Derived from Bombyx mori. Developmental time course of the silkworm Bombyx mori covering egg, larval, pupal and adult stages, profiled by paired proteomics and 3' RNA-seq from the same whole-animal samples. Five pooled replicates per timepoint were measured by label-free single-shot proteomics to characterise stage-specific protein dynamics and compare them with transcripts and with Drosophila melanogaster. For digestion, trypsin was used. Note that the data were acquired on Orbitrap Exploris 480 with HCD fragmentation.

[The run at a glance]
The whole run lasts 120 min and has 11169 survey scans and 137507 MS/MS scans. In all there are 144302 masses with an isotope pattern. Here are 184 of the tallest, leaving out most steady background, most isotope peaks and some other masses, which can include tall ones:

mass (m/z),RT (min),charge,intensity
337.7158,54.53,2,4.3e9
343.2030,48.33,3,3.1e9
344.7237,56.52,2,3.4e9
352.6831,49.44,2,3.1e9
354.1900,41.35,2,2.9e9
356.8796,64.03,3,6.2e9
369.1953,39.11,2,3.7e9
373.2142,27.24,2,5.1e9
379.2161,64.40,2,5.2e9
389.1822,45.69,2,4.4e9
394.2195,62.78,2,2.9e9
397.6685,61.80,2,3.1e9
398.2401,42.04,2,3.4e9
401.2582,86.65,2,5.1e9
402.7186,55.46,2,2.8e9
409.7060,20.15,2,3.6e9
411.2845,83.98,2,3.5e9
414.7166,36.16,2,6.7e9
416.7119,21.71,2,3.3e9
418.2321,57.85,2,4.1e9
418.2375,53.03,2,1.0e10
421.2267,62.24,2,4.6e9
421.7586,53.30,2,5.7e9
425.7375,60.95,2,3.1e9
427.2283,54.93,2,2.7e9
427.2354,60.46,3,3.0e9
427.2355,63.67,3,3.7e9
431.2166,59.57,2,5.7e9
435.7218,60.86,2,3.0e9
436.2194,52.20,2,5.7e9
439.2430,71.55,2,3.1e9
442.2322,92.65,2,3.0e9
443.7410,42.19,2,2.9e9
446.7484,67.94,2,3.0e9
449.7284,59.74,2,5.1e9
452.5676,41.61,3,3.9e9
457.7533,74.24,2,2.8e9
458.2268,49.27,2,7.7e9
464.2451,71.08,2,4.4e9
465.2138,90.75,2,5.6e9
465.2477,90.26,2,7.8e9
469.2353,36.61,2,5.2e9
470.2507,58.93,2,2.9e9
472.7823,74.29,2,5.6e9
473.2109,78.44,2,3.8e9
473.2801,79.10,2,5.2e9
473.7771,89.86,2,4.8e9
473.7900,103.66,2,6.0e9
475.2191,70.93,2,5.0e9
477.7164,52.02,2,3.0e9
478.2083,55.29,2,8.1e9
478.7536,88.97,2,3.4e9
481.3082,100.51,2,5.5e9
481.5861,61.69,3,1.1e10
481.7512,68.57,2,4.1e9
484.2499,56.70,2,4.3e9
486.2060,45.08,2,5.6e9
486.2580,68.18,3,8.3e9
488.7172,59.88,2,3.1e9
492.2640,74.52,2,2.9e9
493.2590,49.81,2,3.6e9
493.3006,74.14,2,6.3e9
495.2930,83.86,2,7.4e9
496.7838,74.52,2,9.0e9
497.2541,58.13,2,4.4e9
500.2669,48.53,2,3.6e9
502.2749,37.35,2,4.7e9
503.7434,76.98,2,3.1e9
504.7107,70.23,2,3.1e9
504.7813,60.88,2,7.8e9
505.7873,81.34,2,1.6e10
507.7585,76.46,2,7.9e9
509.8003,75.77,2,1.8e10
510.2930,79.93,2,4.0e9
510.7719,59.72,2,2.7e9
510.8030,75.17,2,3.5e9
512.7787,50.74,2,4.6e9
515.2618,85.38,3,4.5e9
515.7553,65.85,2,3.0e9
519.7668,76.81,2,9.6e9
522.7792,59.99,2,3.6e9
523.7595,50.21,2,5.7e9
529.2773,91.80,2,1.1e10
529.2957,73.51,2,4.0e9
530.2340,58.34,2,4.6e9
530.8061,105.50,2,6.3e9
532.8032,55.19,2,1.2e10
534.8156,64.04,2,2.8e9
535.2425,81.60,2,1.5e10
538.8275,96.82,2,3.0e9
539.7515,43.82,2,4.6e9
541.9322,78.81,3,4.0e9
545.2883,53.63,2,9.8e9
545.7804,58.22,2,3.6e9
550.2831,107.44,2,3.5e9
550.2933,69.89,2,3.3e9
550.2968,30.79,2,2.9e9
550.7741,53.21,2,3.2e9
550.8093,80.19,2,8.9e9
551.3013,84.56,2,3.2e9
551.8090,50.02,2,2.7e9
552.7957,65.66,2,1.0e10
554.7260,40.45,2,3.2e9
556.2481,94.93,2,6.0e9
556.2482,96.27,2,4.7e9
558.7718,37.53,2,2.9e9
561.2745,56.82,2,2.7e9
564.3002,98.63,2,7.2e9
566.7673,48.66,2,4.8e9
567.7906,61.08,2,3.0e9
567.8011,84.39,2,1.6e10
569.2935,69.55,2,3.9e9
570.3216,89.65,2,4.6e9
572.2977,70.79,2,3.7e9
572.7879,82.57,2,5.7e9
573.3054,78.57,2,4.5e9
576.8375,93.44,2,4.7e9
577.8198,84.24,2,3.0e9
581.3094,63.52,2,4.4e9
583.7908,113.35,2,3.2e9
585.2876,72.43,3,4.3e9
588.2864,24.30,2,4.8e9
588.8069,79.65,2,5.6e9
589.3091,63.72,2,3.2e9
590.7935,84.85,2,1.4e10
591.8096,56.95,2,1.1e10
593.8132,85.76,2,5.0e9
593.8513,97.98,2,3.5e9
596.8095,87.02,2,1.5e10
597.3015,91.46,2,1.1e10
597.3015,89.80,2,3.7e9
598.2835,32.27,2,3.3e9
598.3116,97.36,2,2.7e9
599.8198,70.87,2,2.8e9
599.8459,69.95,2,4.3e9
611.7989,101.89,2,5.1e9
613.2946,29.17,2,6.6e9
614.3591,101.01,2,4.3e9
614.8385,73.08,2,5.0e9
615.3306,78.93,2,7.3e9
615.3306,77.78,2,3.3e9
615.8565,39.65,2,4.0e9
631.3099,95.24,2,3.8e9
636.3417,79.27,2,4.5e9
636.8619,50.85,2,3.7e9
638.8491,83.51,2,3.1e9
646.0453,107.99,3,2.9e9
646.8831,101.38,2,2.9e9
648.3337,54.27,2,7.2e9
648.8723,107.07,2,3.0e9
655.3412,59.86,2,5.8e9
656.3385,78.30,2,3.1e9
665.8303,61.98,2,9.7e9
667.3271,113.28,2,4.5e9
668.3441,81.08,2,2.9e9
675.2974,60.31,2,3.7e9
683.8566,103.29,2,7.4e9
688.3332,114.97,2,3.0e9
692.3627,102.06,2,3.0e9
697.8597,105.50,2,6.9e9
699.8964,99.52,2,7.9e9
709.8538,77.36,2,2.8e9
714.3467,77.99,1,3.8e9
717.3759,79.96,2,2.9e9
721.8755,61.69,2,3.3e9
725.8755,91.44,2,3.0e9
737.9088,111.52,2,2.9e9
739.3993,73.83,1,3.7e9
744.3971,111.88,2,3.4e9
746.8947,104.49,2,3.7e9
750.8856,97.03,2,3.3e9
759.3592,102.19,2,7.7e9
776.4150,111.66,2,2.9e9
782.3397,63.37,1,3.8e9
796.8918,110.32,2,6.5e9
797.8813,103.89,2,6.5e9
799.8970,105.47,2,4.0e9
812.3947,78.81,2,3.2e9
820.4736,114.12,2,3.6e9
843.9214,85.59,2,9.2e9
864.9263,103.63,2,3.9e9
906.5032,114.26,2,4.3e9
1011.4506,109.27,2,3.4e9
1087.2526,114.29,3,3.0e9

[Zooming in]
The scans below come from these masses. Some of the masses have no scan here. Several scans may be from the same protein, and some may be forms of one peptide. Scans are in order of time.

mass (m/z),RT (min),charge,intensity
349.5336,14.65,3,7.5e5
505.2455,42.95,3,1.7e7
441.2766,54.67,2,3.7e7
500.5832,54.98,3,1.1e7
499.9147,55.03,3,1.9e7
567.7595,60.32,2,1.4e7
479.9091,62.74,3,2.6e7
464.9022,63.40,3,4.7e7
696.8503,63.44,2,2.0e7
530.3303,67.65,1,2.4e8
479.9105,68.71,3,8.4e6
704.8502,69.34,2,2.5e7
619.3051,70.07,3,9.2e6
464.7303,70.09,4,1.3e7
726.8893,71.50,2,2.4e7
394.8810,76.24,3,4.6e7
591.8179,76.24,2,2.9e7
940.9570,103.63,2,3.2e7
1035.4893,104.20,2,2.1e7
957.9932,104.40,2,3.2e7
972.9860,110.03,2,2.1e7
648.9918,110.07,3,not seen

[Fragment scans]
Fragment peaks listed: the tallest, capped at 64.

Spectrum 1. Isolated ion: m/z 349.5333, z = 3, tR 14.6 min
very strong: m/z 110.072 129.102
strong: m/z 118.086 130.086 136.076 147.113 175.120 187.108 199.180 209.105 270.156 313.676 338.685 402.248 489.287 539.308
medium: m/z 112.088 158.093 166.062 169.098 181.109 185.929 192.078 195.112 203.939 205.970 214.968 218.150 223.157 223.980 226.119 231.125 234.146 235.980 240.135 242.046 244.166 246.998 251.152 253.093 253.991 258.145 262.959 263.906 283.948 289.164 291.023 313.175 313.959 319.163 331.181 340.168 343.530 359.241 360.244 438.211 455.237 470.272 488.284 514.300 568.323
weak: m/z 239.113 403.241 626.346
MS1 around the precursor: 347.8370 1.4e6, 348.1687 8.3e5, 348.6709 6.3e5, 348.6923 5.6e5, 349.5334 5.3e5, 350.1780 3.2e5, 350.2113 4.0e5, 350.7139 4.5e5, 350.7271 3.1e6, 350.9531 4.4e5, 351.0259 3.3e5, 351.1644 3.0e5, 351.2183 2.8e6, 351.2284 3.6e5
Peaks accounted for: 175.120: y(1), 289.164: y(2), 402.248: y(3), 539.308: y(4), 270.156: y(4)++, 338.685: y(5)++, 258.145: b(2), 158.093: y(1)-NH3, 240.135: b(2)-H2O, 343.530: precursor-H2O+++, 110.072: H immonium, 112.088: R-NH3 immonium
Top hit: EKIHHLNR - firm
From: Aminopeptidase (101736750, I3VR76)

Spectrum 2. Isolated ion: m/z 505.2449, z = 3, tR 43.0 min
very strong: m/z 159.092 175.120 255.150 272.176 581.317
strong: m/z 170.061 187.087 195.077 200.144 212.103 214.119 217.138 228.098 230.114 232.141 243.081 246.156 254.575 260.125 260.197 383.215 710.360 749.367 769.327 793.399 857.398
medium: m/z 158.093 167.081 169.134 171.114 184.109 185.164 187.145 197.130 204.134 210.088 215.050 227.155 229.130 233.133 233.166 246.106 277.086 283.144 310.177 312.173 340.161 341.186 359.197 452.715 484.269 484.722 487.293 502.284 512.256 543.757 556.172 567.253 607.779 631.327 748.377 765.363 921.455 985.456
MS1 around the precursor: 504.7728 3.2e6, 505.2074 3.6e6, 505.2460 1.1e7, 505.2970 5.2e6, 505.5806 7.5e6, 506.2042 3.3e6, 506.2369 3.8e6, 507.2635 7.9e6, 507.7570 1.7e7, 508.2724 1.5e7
Peaks accounted for: 175.120: y(1), 246.156: y(2), 383.215: y(3), 484.269: y(4), 581.317: y(5), 710.360: y(6), 857.398: y(7), 985.456: y(8), 543.757: y(9)++, 607.779: y(11)++, 158.093: y(1)-NH3, 229.130: y(2)-NH3, 793.399: y(7)-CH4SO, 921.455: y(8)-CH4SO, 484.722: y(8)-NH3++, 272.176: a(2), 212.103: internal GAT-H2O, 230.114: internal GAT, 159.092: W immonium
Top hit: WLGATQM[Oxidation]EPTHAR - firm
From: Aminopeptidase (101736750, I3VR76)

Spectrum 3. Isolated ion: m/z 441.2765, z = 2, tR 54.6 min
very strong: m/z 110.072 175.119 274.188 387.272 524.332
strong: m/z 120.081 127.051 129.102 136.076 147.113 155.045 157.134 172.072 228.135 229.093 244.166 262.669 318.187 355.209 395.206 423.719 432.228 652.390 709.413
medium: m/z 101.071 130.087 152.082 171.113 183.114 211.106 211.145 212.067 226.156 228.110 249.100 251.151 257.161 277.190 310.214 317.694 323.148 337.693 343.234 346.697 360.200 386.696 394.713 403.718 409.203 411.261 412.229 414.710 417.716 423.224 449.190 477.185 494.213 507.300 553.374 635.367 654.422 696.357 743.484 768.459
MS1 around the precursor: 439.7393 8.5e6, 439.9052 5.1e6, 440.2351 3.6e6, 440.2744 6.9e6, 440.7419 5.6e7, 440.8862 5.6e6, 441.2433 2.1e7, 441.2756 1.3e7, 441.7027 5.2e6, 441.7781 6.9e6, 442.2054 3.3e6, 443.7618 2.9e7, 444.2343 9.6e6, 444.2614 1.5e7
Peaks accounted for: 147.113: y(1), 244.166: y(2), 343.234: y(3), 553.374: y(5), 277.190: y(5)++, 654.422: y(6), 768.459: y(7), 228.135: b(2), 129.102: y(1)-H2O, 130.087: y(1)-NH3, 226.156: y(2)-H2O, 211.106: b(2)-NH3
Top hit: LNTPIVPK - good
From: Aminopeptidase (101736750, I3VR76)

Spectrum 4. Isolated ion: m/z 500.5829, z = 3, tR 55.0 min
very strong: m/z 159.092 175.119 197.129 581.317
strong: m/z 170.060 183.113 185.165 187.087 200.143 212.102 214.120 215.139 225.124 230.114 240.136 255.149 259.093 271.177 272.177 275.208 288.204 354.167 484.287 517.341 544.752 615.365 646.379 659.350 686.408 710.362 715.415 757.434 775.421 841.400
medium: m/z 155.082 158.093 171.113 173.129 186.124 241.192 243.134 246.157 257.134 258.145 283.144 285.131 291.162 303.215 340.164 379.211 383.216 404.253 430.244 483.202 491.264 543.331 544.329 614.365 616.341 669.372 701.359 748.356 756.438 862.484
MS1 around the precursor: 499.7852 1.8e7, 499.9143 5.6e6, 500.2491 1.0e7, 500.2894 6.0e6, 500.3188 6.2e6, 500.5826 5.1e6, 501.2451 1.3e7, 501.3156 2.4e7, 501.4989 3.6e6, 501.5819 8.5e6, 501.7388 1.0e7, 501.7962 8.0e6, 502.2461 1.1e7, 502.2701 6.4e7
Peaks accounted for: 175.119: y(1), 246.157: y(2), 383.216: y(3), 581.317: y(5), 291.162: y(5)++, 710.362: y(6), 841.400: y(7), 158.093: y(1)-NH3, 272.177: a(2), 212.102: internal GAT-H2O, 230.114: internal GAT, 159.092: W immonium
Top hit: WLGATQMEPTHAR via the M+2 peak - firm
From: Aminopeptidase (101736750, I3VR76)

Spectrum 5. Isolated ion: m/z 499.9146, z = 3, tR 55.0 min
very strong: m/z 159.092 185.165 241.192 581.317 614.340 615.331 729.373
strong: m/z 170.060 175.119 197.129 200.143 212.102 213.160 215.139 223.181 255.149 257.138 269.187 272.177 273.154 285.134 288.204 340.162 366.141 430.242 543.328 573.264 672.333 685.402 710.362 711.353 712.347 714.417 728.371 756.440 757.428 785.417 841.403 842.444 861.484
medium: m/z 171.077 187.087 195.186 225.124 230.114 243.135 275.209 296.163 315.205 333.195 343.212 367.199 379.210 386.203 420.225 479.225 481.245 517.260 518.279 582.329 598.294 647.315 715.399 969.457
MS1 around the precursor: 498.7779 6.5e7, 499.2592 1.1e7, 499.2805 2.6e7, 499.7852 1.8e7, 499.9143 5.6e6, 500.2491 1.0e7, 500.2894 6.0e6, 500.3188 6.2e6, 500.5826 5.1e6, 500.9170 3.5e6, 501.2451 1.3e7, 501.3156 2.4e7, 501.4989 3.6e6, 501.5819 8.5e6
Compared with scan 2, the neutral mass is about 15.99 Da lighter. Recurring here: that scan's y(1), y(5) and y(6). Shifted by that mass: that scan's y(7) to 841.403, y(8) to 969.457.
Peaks accounted for: 175.119: y(1), 581.317: y(5), 710.362: y(6), 841.403: y(7), 969.457: y(8), 647.315: y(12)-H2O++, 272.177: a(2), 159.092: W immonium
Top hit: WLGATQMEPTHAR - good
From: Aminopeptidase (101736750, I3VR76)

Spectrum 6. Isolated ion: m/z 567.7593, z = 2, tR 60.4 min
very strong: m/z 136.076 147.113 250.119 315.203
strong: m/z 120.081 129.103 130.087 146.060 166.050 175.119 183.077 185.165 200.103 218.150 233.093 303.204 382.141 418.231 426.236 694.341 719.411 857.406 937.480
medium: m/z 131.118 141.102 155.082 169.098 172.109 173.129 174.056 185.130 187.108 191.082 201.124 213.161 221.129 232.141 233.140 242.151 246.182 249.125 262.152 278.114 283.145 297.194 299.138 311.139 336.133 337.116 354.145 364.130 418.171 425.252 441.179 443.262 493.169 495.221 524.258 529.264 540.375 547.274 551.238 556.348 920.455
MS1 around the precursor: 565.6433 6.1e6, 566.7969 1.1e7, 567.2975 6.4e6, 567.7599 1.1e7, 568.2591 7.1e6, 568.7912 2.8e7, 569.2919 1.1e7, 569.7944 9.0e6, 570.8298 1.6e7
Peaks accounted for: 147.113: y(1), 246.182: y(2), 303.204: y(3), 418.231: y(4), 547.274: y(5), 694.341: y(6), 857.406: y(7), 278.114: b(2), 441.179: b(3), 129.103: y(1)-H2O, 130.087: y(1)-NH3, 529.264: y(5)-H2O, 250.119: a(2), 120.081: F immonium, 136.076: Y immonium
Top hit: NYYFEN[Deamidated]GVK - firm
From: Aminopeptidase (101736750, I3VR76)

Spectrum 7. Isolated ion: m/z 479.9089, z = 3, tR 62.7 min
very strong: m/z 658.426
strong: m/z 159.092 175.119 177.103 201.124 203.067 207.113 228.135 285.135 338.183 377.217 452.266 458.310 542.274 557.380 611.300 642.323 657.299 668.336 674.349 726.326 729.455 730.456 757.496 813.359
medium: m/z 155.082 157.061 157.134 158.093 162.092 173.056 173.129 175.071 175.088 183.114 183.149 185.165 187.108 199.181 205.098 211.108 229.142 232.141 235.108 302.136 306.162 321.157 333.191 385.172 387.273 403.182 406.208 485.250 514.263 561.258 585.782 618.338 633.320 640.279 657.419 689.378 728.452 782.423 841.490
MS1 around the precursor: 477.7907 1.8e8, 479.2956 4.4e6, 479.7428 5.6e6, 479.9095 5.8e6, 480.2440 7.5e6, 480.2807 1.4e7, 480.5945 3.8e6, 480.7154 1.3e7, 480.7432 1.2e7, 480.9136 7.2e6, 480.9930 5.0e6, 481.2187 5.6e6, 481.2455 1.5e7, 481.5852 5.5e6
Peaks accounted for: 175.119: y(1), 338.183: y(2), 485.250: y(3), 542.274: y(4), 657.299: y(5), 585.782: y(9)++, 642.323: y(10)++, 155.082: b(2), 668.336: b(6), 158.093: y(1)-NH3, 321.157: y(2)-NH3, 640.279: y(5)-NH3, 633.320: y(10)-H2O++, 514.263: internal IRED
Top hit: GPIREDLN[Deamidated]GFYR - firm
From: Aminopeptidase (101736750, I3VR76)

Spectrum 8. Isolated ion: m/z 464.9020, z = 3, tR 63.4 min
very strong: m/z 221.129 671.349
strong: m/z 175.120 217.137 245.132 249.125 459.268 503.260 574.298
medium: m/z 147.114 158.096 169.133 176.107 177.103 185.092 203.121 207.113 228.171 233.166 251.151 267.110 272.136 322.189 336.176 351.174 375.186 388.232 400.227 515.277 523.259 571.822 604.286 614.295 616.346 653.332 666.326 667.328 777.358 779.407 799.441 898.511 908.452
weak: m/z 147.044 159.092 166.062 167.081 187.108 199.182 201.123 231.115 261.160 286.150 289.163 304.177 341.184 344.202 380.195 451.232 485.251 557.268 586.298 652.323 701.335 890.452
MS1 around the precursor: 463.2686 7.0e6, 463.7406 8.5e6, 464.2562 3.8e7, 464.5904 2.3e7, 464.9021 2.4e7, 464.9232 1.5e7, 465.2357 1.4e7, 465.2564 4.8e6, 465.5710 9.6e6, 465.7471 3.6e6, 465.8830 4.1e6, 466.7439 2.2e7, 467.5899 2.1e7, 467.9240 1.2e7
Peaks accounted for: 175.120: y(1), 289.163: y(2), 388.232: y(3), 503.260: y(4), 616.346: y(5), 779.407: y(6), 908.452: y(7), 523.259: y(8)++, 485.251: b(4), 614.295: b(5), 777.358: b(6), 890.452: b(7), 272.136: y(2)-NH3, 207.113: a(2), 586.298: a(5)
Top hit: YALHEYLDVNR - firm
From: Aminopeptidase (101736750, I3VR76)
Likely co-fragmented peptide: TFIMVKPDGVQR/3 at m/z 464.26, with 249.125: b(2), 459.268: y(4), 574.298: y(5), 671.349: y(6), 799.441: y(7), 898.511: y(8)

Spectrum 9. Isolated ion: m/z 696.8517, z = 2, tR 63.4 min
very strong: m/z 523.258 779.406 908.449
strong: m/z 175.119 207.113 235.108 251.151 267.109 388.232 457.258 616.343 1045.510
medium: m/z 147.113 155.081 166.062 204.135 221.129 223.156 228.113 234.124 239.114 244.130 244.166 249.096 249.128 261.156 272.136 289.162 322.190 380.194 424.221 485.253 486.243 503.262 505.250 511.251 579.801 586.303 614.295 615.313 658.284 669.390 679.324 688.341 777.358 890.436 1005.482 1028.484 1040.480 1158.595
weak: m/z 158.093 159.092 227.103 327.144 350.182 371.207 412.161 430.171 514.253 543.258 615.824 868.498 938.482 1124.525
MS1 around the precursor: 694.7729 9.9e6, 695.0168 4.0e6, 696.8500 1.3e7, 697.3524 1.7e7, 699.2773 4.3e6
Same neutral mass as scan 8, at another charge and at about the same time. Shared peaks include scan 8's y(1), y(2), y(3), y(4), y(5), y(6), y(7) and y(8)++.
Peaks accounted for: 175.119: y(1), 289.162: y(2), 388.232: y(3), 503.262: y(4), 616.343: y(5), 779.406: y(6), 908.449: y(7), 1045.510: y(8), 523.258: y(8)++, 1158.595: y(9), 579.801: y(9)++, 615.313: y(10)++, 235.108: b(2), 485.253: b(4), 614.295: b(5), 777.358: b(6), 890.436: b(7), 158.093: y(1)-NH3, 272.136: y(2)-NH3, 371.207: y(3)-NH3, 1028.484: y(8)-NH3, 514.253: y(8)-H2O++, 207.113: a(2), 457.258: a(4), 586.303: a(5), 688.341: precursor-NH3++, 223.156: internal LH-CO, 239.114: internal HE-CO, 251.151: internal LH, 267.109: internal HE, 322.190: internal ALH, 380.194: internal LHE, 412.161: internal HEY-H2O, 430.171: internal HEY, 543.258: internal LHEY
Top hit: YALHEYLDVNR - firm
From: Aminopeptidase (101736750, I3VR76)

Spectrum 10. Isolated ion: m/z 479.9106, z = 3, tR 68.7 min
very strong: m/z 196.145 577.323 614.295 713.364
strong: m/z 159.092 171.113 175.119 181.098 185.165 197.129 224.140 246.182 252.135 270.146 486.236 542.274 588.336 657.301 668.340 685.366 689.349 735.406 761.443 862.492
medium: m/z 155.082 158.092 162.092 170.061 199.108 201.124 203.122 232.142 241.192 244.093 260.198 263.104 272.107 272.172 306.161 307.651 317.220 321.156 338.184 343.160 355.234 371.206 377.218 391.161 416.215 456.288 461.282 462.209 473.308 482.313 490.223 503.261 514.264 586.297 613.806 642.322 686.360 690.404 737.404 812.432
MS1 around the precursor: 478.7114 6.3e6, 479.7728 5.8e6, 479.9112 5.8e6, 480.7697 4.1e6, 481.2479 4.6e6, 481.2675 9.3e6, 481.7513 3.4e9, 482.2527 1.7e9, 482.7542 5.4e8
Same precursor as scan 7, but 6 min later. Recurring here: that scan's b(2), b(6), y(1), y(2), y(4), y(5) and y(10)++.
Peaks accounted for: 175.119: y(1), 338.184: y(2), 542.274: y(4), 657.301: y(5), 642.322: y(10)++, 155.082: b(2), 668.340: b(6), 158.092: y(1)-NH3, 321.156: y(2)-NH3
Top hit: GPIREDLN[Deamidated]GFYR - good
From: Aminopeptidase (101736750, I3VR76)

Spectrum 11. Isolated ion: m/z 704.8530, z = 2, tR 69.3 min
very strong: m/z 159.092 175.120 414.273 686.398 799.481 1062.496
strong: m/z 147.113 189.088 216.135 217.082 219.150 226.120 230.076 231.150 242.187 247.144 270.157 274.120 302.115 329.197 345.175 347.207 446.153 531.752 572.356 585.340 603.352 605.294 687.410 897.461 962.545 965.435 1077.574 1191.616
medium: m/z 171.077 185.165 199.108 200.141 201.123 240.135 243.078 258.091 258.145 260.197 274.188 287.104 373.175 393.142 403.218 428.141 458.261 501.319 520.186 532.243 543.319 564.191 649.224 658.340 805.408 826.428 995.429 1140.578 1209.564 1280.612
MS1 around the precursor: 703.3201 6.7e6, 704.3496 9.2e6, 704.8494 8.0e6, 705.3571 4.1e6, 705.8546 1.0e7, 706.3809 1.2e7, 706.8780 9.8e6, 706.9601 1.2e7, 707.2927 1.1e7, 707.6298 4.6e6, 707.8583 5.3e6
Peaks accounted for: 147.113: y(1), 260.197: y(2), 414.273: y(4), 543.319: y(5), 658.340: y(6), 805.408: y(7), 965.435: y(8), 1062.496: y(9), 531.752: y(9)++, 1209.564: y(10), 605.294: y(10)++, 1280.612: y(11), 200.141: b(2), 347.207: b(3), 995.429: b(8), 242.187: y(2)-H2O, 329.197: b(3)-H2O, 520.186: internal PC[Carbamidomethyl]FD
Top hit: KAFPC[Carbamidomethyl]FDEPGLK - firm
From: Aminopeptidase (101736750, I3VR76)
Likely co-fragmented peptide: SENDYINANLVR/2 at m/z 704.35, with 175.120: y(1), 217.082: b(2), 274.188: y(2), 446.153: b(4), 501.319: y(4), 572.356: y(5), 686.398: y(6), 799.481: y(7), 962.545: y(8), 1077.574: y(9), 1191.616: y(10)

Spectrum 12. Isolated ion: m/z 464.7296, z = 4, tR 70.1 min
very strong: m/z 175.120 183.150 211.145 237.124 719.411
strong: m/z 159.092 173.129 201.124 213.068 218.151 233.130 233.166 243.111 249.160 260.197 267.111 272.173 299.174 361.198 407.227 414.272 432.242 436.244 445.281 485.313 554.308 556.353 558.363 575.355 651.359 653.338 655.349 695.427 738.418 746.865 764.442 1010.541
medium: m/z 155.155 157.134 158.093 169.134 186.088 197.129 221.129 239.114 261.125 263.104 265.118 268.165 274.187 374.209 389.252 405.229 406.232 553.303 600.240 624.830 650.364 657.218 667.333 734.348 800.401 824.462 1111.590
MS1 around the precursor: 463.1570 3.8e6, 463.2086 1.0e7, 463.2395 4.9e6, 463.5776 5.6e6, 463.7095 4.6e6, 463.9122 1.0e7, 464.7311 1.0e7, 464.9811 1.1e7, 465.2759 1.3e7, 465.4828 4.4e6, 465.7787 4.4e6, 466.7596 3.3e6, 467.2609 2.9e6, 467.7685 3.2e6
Peaks accounted for: 260.197: y(2), 445.281: y(5), 558.363: y(6), 695.427: y(7), 824.462: y(8), 1010.541: y(9), 1111.590: y(10), 624.830: y(11)++, 746.865: y(13)++, 201.124: b(2), 173.129: a(2), 159.092: W immonium
Top hit: VTYDEHTWEHIGGALK - firm
From: Aminopeptidase (101736750, I3VR76)

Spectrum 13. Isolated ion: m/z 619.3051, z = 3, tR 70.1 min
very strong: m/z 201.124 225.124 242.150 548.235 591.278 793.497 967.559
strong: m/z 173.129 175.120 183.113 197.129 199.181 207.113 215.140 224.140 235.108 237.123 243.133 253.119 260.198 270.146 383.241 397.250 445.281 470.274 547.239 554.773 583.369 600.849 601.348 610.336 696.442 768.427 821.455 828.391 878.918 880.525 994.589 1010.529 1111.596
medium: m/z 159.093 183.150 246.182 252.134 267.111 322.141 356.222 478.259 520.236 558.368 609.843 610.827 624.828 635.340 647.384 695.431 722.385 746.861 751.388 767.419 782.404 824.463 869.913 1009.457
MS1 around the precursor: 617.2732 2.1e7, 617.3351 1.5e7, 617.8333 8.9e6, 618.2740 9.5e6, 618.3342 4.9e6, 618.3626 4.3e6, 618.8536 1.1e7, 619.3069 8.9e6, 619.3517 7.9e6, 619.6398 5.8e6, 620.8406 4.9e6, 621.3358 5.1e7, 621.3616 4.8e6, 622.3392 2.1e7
The same neutral mass as scan 12, at another charge and at about the same time. Recurring here: scan 12's y(5), y(6), y(7), y(8), y(9), y(10), y(11)++ and y(13)++.
Peaks accounted for: 260.198: y(2), 445.281: y(5), 558.368: y(6), 695.431: y(7), 824.463: y(8), 1010.529: y(9), 1111.596: y(10), 624.828: y(11)++, 746.861: y(13)++, 828.391: y(14)++, 878.918: y(15)++, 201.124: b(2), 869.913: y(15)-H2O++, 183.113: b(2)-H2O, 173.129: a(2), 242.150: internal GAL, 159.093: W immonium
Top hit: VTYDEHTWEHIGGALK - firm
From: Aminopeptidase (101736750, I3VR76)

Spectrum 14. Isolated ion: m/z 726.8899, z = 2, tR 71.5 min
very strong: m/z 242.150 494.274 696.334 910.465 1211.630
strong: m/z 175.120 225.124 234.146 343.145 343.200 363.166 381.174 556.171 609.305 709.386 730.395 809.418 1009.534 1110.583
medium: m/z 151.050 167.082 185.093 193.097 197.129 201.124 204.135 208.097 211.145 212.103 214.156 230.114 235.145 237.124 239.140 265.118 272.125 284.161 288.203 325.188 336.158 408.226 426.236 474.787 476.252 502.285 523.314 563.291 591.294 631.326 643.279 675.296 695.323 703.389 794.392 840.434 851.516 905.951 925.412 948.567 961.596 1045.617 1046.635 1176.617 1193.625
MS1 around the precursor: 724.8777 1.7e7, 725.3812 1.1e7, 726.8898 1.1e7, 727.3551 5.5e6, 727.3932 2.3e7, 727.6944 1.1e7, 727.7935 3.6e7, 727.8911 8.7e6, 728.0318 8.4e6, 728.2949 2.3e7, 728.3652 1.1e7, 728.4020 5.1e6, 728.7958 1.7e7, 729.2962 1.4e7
Peaks accounted for: 175.120: y(1), 494.274: y(4), 609.305: y(5), 696.334: y(6), 809.418: y(7), 910.465: y(8), 1009.534: y(9), 1110.583: y(10), 1211.630: y(11), 242.150: b(2), 343.200: b(3), 1193.625: y(11)-H2O, 225.124: b(2)-NH3, 325.188: b(3)-H2O, 426.236: b(4)-H2O, 214.156: a(2), 201.124: internal TV, 212.103: internal QT-H2O, 230.114: internal QT
Top hit: LQTTVTLSN[Deamidated]GYVR - firm
From: Aminopeptidase (101736750, I3VR76)

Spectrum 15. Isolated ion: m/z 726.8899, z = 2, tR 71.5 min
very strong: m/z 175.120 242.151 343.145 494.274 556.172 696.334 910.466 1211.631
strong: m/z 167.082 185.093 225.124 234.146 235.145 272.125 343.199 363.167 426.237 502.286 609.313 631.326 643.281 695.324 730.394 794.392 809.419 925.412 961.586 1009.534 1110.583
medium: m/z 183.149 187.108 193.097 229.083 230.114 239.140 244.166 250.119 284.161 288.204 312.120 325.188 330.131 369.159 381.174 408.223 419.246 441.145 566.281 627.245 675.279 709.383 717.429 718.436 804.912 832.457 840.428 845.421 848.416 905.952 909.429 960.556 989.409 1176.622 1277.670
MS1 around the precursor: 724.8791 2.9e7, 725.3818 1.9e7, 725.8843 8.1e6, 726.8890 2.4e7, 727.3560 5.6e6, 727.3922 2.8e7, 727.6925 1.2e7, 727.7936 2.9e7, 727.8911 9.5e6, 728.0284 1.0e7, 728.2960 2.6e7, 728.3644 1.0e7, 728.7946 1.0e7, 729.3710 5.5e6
Same precursor as scan 14 and at about the same time. Recurring here: that scan's y(1), y(4), y(6), y(7), y(8), y(9), y(10) and y(11).
Peaks accounted for: 175.120: y(1), 494.274: y(4), 696.334: y(6), 809.419: y(7), 910.466: y(8), 1009.534: y(9), 1110.583: y(10), 1211.631: y(11), 242.151: b(2), 343.199: b(3), 225.124: b(2)-NH3, 325.188: b(3)-H2O, 426.237: b(4)-H2O, 230.114: internal QT
Top hit: LQTTVTLSN[Deamidated]GYVR - firm
From: Aminopeptidase (101736750, I3VR76)

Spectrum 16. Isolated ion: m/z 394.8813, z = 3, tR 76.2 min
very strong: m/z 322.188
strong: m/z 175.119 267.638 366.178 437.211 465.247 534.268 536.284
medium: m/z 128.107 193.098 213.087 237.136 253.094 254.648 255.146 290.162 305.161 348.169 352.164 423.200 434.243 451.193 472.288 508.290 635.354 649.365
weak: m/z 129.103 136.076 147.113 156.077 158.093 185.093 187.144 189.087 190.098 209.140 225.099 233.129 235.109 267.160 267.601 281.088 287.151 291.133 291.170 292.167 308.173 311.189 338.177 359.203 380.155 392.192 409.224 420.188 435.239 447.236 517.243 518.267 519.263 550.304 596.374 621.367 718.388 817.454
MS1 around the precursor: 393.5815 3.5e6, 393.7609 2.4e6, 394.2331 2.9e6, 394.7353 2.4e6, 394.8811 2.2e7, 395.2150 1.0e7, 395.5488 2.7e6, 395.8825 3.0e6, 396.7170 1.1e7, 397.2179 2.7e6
Peaks accounted for: 175.119: y(1), 322.188: y(2), 437.211: y(3), 534.268: y(4), 267.638: y(4)++, 718.388: y(6), 817.454: y(7), 366.178: b(3), 465.247: b(4), 233.129: b(4)++, 536.284: b(5), 649.365: b(6), 158.093: y(1)-NH3, 305.161: y(2)-NH3, 420.188: y(3)-NH3, 517.243: y(4)-NH3, 348.169: b(3)-H2O, 447.236: b(4)-H2O, 508.290: a(5), 185.093: internal PD-CO, 209.140: internal HV-CO, 213.087: internal PD, 225.099: internal DH-CO, 237.136: internal HV, 253.094: internal DH, 308.173: internal HVA, 352.164: internal DHV, 423.200: internal DHVA
Top hit: LDHVALPDFR - firm
From: Aminopeptidase (101736750, I3VR76)

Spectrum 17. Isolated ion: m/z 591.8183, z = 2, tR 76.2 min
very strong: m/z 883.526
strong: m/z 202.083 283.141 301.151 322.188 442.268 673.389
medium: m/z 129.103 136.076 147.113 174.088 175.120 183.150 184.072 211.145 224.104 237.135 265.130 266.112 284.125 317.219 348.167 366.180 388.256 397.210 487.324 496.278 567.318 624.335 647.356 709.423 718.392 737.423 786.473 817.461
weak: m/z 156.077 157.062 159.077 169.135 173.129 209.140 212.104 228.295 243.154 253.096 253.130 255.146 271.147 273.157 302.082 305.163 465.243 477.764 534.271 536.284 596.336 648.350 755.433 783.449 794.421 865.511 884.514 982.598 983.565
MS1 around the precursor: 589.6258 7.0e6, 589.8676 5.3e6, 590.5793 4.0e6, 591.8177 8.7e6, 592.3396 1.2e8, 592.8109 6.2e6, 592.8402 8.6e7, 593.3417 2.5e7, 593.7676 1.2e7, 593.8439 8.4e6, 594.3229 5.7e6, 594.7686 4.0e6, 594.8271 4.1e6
Same neutral mass as scan 16, in a different charge state and at about the same time. The peaks in common include scan 16's b(3), b(4), b(5), y(1), y(2), y(4), y(6) and y(7).
Peaks accounted for: 175.120: y(1), 322.188: y(2), 534.271: y(4), 647.356: y(5), 718.392: y(6), 817.461: y(7), 477.764: y(8)++, 366.180: b(3), 465.243: b(4), 536.284: b(5), 305.163: y(2)-NH3, 348.167: b(3)-H2O
Top hit: LDHVALPDFR - firm
From: Aminopeptidase (101736750, I3VR76)
Likely co-fragmented peptide: NSVPLGEVAGLK/2 at m/z 592.34, with 147.113: y(1), 202.083: b(2), 301.151: b(3), 317.219: y(3), 388.256: y(4), 487.324: y(5), 673.389: y(7), 786.473: y(8), 883.526: y(9), 982.598: y(10)

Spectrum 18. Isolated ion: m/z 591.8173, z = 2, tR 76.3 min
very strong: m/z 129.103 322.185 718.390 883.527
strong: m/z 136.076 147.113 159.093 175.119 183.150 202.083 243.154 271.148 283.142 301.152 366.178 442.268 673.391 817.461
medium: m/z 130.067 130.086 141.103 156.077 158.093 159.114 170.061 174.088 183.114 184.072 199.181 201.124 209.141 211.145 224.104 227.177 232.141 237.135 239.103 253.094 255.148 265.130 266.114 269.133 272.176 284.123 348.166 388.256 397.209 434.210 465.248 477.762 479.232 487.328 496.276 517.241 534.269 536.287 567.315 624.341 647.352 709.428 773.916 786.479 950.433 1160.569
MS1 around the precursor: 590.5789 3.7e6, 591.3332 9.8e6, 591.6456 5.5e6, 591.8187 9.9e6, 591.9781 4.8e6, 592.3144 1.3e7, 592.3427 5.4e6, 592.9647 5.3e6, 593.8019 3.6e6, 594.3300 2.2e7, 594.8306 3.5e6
Same precursor as scan 17 and at about the same time. Shared peaks include that scan's b(5), y(1), y(2), y(4), y(5), y(6), y(7) and y(8)++.
Peaks accounted for: 175.119: y(1), 322.185: y(2), 534.269: y(4), 647.352: y(5), 718.390: y(6), 817.461: y(7), 477.762: y(8)++, 366.178: b(3), 465.248: b(4), 536.287: b(5), 158.093: y(1)-NH3, 517.241: y(4)-NH3, 348.166: b(3)-H2O, 201.124: a(2), 397.209: internal ALPD
Top hit: LDHVALPDFR - firm
From: Aminopeptidase (101736750, I3VR76)
Likely co-fragmented peptide: NSVPLGEVAGLK/2 at m/z 592.34, with 147.113: y(1), 202.083: b(2), 301.152: b(3), 388.256: y(4), 487.328: y(5), 673.391: y(7), 786.479: y(8), 883.527: y(9)

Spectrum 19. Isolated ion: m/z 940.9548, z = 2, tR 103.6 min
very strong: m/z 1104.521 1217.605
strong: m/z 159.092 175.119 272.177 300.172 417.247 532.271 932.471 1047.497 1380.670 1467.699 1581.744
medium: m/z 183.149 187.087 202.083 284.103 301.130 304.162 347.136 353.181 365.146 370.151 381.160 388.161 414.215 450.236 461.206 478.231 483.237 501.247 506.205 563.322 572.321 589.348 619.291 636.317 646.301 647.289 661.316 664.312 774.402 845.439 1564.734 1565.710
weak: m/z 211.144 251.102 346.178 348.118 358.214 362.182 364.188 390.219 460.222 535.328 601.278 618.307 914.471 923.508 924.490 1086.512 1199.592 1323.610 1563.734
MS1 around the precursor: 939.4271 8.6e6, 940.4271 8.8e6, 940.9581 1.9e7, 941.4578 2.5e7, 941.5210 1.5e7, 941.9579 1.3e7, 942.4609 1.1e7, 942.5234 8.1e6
Peaks accounted for: 175.119: y(1), 304.162: y(2), 417.247: y(3), 532.271: y(4), 661.316: y(5), 774.402: y(6), 845.439: y(7), 932.471: y(8), 1047.497: y(9), 1104.521: y(10), 1217.605: y(11), 1380.670: y(12), 1467.699: y(13), 1581.744: y(14), 300.172: b(2), 414.215: b(3), 501.247: b(4), 664.312: b(5), 1086.512: y(10)-H2O, 1199.592: y(11)-H2O, 1563.734: y(14)-H2O, 483.237: b(4)-H2O, 646.301: b(5)-H2O, 647.289: b(5)-NH3, 272.177: a(2), 636.317: a(5), 202.083: internal NS, 251.102: internal SY, 301.130: internal WN, 346.178: internal SYL-H2O, 347.136: internal NSY-H2O, 364.188: internal SYL, 365.146: internal NSY, 370.151: internal WNS-H2O, 388.161: internal WNS, 478.231: internal NSYL, 159.092: W immonium
Top hit: LWNSYLGDSALEDIER - firm
From: Aminopeptidase (101736750, I3VR76)

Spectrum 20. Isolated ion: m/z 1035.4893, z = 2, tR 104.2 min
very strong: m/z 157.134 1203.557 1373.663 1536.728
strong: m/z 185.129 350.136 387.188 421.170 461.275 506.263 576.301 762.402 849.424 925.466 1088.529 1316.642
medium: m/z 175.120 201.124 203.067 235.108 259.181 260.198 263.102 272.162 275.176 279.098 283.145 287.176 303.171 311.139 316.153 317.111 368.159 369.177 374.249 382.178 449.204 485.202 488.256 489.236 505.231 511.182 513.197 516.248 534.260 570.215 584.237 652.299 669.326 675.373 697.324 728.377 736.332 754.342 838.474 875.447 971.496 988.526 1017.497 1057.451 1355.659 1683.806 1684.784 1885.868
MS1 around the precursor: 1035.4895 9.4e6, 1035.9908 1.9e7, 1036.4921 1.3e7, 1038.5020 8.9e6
Peaks accounted for: 260.198: y(2), 461.275: y(4), 576.301: y(5), 675.373: y(6), 762.402: y(7), 925.466: y(8), 1088.529: y(9), 1203.557: y(10), 1316.642: y(11), 1373.663: y(12), 1536.728: y(13), 1683.806: y(14), 1885.868: y(16), 185.129: b(2), 272.162: b(3), 387.188: b(4), 534.260: b(5), 697.324: b(6), 754.342: b(7), 1355.659: y(12)-H2O, 369.177: b(4)-H2O, 516.248: b(5)-H2O, 736.332: b(7)-H2O, 849.424: b(8)-H2O, 157.134: a(2), 506.263: a(5), 669.326: a(6), 201.124: internal LS, 203.067: internal SD, 235.108: internal DF-CO, 263.102: internal DF, 279.098: internal DY, 283.145: internal FY-CO, 311.139: internal FY, 316.153: internal LSD, 317.111: internal DSN, 350.136: internal SDF, 368.159: internal FYG, 449.204: internal YGID, 513.197: internal SDFY
Top hit: ALSDFYGIDYYSVDSNLK - firm
From: Aminopeptidase (101736750, I3VR76)

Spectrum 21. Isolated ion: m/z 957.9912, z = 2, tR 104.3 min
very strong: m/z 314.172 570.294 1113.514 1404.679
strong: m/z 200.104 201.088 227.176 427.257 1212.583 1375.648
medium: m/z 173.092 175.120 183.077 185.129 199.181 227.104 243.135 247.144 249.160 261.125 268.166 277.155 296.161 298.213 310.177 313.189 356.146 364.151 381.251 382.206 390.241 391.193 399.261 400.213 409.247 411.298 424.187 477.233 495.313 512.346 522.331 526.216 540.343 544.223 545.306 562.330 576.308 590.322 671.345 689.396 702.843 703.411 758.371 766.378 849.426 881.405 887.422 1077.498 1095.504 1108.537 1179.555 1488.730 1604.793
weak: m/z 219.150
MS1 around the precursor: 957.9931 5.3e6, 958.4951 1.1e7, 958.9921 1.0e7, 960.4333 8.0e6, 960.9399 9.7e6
Peaks accounted for: 310.177: y(2), 570.294: y(4), 671.345: y(5), 758.371: y(6), 887.422: y(7), 1113.514: y(9), 1212.583: y(10), 1375.648: y(11), 1488.730: y(12), 201.088: b(2), 314.172: b(3), 427.257: b(4), 540.343: b(5), 703.411: b(6), 1095.504: y(9)-H2O, 183.077: b(2)-H2O, 296.161: b(3)-H2O, 409.247: b(4)-H2O, 522.331: b(5)-H2O, 173.092: a(2), 399.261: a(4), 512.346: a(5), 185.129: internal AL, 199.181: internal LL-CO, 227.104: internal PE, 227.176: internal LL, 249.160: internal LY-CO, 261.125: internal PY, 277.155: internal LY, 298.213: internal ALL, 356.146: internal PEE, 390.241: internal LLY, 411.298: internal ALLL, 424.187: internal PYY, 544.223: internal PEEST
Top hit: EALLLYVPEESTPYYK - firm
From: Aminopeptidase (101736750, I3VR76)

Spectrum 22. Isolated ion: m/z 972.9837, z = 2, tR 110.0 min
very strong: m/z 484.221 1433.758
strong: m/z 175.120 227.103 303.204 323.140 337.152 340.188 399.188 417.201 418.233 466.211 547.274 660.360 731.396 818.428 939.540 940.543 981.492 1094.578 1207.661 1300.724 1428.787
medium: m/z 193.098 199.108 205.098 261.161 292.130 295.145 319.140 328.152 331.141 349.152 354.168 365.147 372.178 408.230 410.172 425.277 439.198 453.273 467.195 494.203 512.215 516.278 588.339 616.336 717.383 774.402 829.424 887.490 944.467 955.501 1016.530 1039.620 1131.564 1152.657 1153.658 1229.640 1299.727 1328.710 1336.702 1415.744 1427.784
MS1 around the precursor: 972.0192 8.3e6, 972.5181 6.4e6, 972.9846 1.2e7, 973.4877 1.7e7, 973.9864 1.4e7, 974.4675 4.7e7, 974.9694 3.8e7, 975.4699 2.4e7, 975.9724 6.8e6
Peaks accounted for: 303.204: y(3), 418.233: y(4), 547.274: y(5), 660.360: y(6), 731.396: y(7), 818.428: y(8), 981.492: y(9), 1094.578: y(10), 1207.661: y(11), 1336.702: y(12), 1433.758: y(13), 717.383: y(13)++, 205.098: b(2), 292.130: b(3), 349.152: b(4), 512.215: b(5), 1415.744: y(13)-H2O, 331.141: b(4)-H2O, 494.203: b(5)-H2O, 484.221: a(5), 340.188: internal PEL, 365.147: internal GSGY, 453.273: internal PELL, 616.336: internal PELLY
Top hit: FGSGYPELLYSALEN[Deamidated]GVK - firm
From: Aminopeptidase (101736750, I3VR76)

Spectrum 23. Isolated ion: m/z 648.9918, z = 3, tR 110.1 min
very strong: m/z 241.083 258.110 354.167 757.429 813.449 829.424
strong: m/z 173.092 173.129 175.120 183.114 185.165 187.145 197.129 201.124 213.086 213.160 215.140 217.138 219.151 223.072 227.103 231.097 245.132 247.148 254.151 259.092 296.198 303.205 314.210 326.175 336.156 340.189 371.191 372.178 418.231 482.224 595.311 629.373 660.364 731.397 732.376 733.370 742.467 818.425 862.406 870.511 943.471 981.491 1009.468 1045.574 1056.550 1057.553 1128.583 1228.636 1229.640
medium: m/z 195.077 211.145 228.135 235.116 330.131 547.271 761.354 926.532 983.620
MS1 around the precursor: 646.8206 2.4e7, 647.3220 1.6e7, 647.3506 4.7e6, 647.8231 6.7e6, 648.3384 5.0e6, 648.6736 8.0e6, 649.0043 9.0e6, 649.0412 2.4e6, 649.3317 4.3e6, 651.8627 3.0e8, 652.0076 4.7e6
The same neutral mass as scan 22, at another charge and at about the same time. Shared peaks include scan 22's y(3), y(4), y(5), y(6), y(7), y(8) and y(9).
Peaks accounted for: 303.205: y(3), 418.231: y(4), 547.271: y(5), 660.364: y(6), 731.397: y(7), 818.425: y(8), 981.491: y(9)
Top hit: FGSGYPELLYSALEN[Deamidated]GVK - good
From: Aminopeptidase (101736750, I3VR76)

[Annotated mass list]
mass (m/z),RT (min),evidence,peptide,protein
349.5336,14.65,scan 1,EKIHHLNR,Aminopeptidase (I3VR76)
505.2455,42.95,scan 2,WLGATQM[Oxidation]EPTHAR,Aminopeptidase (I3VR76)
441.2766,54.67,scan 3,LNTPIVPK,Aminopeptidase (I3VR76)
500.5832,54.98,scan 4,WLGATQMEPTHAR via the M+2 peak,Aminopeptidase (I3VR76)
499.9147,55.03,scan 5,WLGATQMEPTHAR,Aminopeptidase (I3VR76)
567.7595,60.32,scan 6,NYYFEN[Deamidated]GVK,Aminopeptidase (I3VR76)
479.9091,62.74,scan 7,GPIREDLN[Deamidated]GFYR,Aminopeptidase (I3VR76)
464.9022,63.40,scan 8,YALHEYLDVNR,Aminopeptidase (I3VR76)
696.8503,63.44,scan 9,YALHEYLDVNR,Aminopeptidase (I3VR76)
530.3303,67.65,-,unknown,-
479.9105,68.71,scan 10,GPIREDLN[Deamidated]GFYR,Aminopeptidase (I3VR76)
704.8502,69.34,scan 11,KAFPC[Carbamidomethyl]FDEPGLK,Aminopeptidase (I3VR76)
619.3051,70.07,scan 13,VTYDEHTWEHIGGALK,Aminopeptidase (I3VR76)
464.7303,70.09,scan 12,VTYDEHTWEHIGGALK,Aminopeptidase (I3VR76)
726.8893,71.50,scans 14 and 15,LQTTVTLSN[Deamidated]GYVR,Aminopeptidase (I3VR76)
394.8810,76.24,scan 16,LDHVALPDFR,Aminopeptidase (I3VR76)
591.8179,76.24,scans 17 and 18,LDHVALPDFR,Aminopeptidase (I3VR76)
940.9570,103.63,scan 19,LWNSYLGDSALEDIER,Aminopeptidase (I3VR76)
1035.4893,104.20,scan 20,ALSDFYGIDYYSVDSNLK,Aminopeptidase (I3VR76)
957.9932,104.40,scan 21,EALLLYVPEESTPYYK,Aminopeptidase (I3VR76)
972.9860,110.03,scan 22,FGSGYPELLYSALEN[Deamidated]GVK,Aminopeptidase (I3VR76)
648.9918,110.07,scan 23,FGSGYPELLYSALEN[Deamidated]GVK,Aminopeptidase (I3VR76)

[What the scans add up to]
- Scans 1, 2, 3, 4, 5, 6, 7, 8, 9, 10, 11, 12, 13, 14, 15, 16, 17, 18, 19, 20, 21, 22 and 23: 14 peptides of Aminopeptidase (101736750, I3VR76). These scans cover residues 25-32, 131-151, 153-177, 199-211, 270-297, 311-326, 443-471, 584-599, 604-611 and 658-673 of its 930 residues.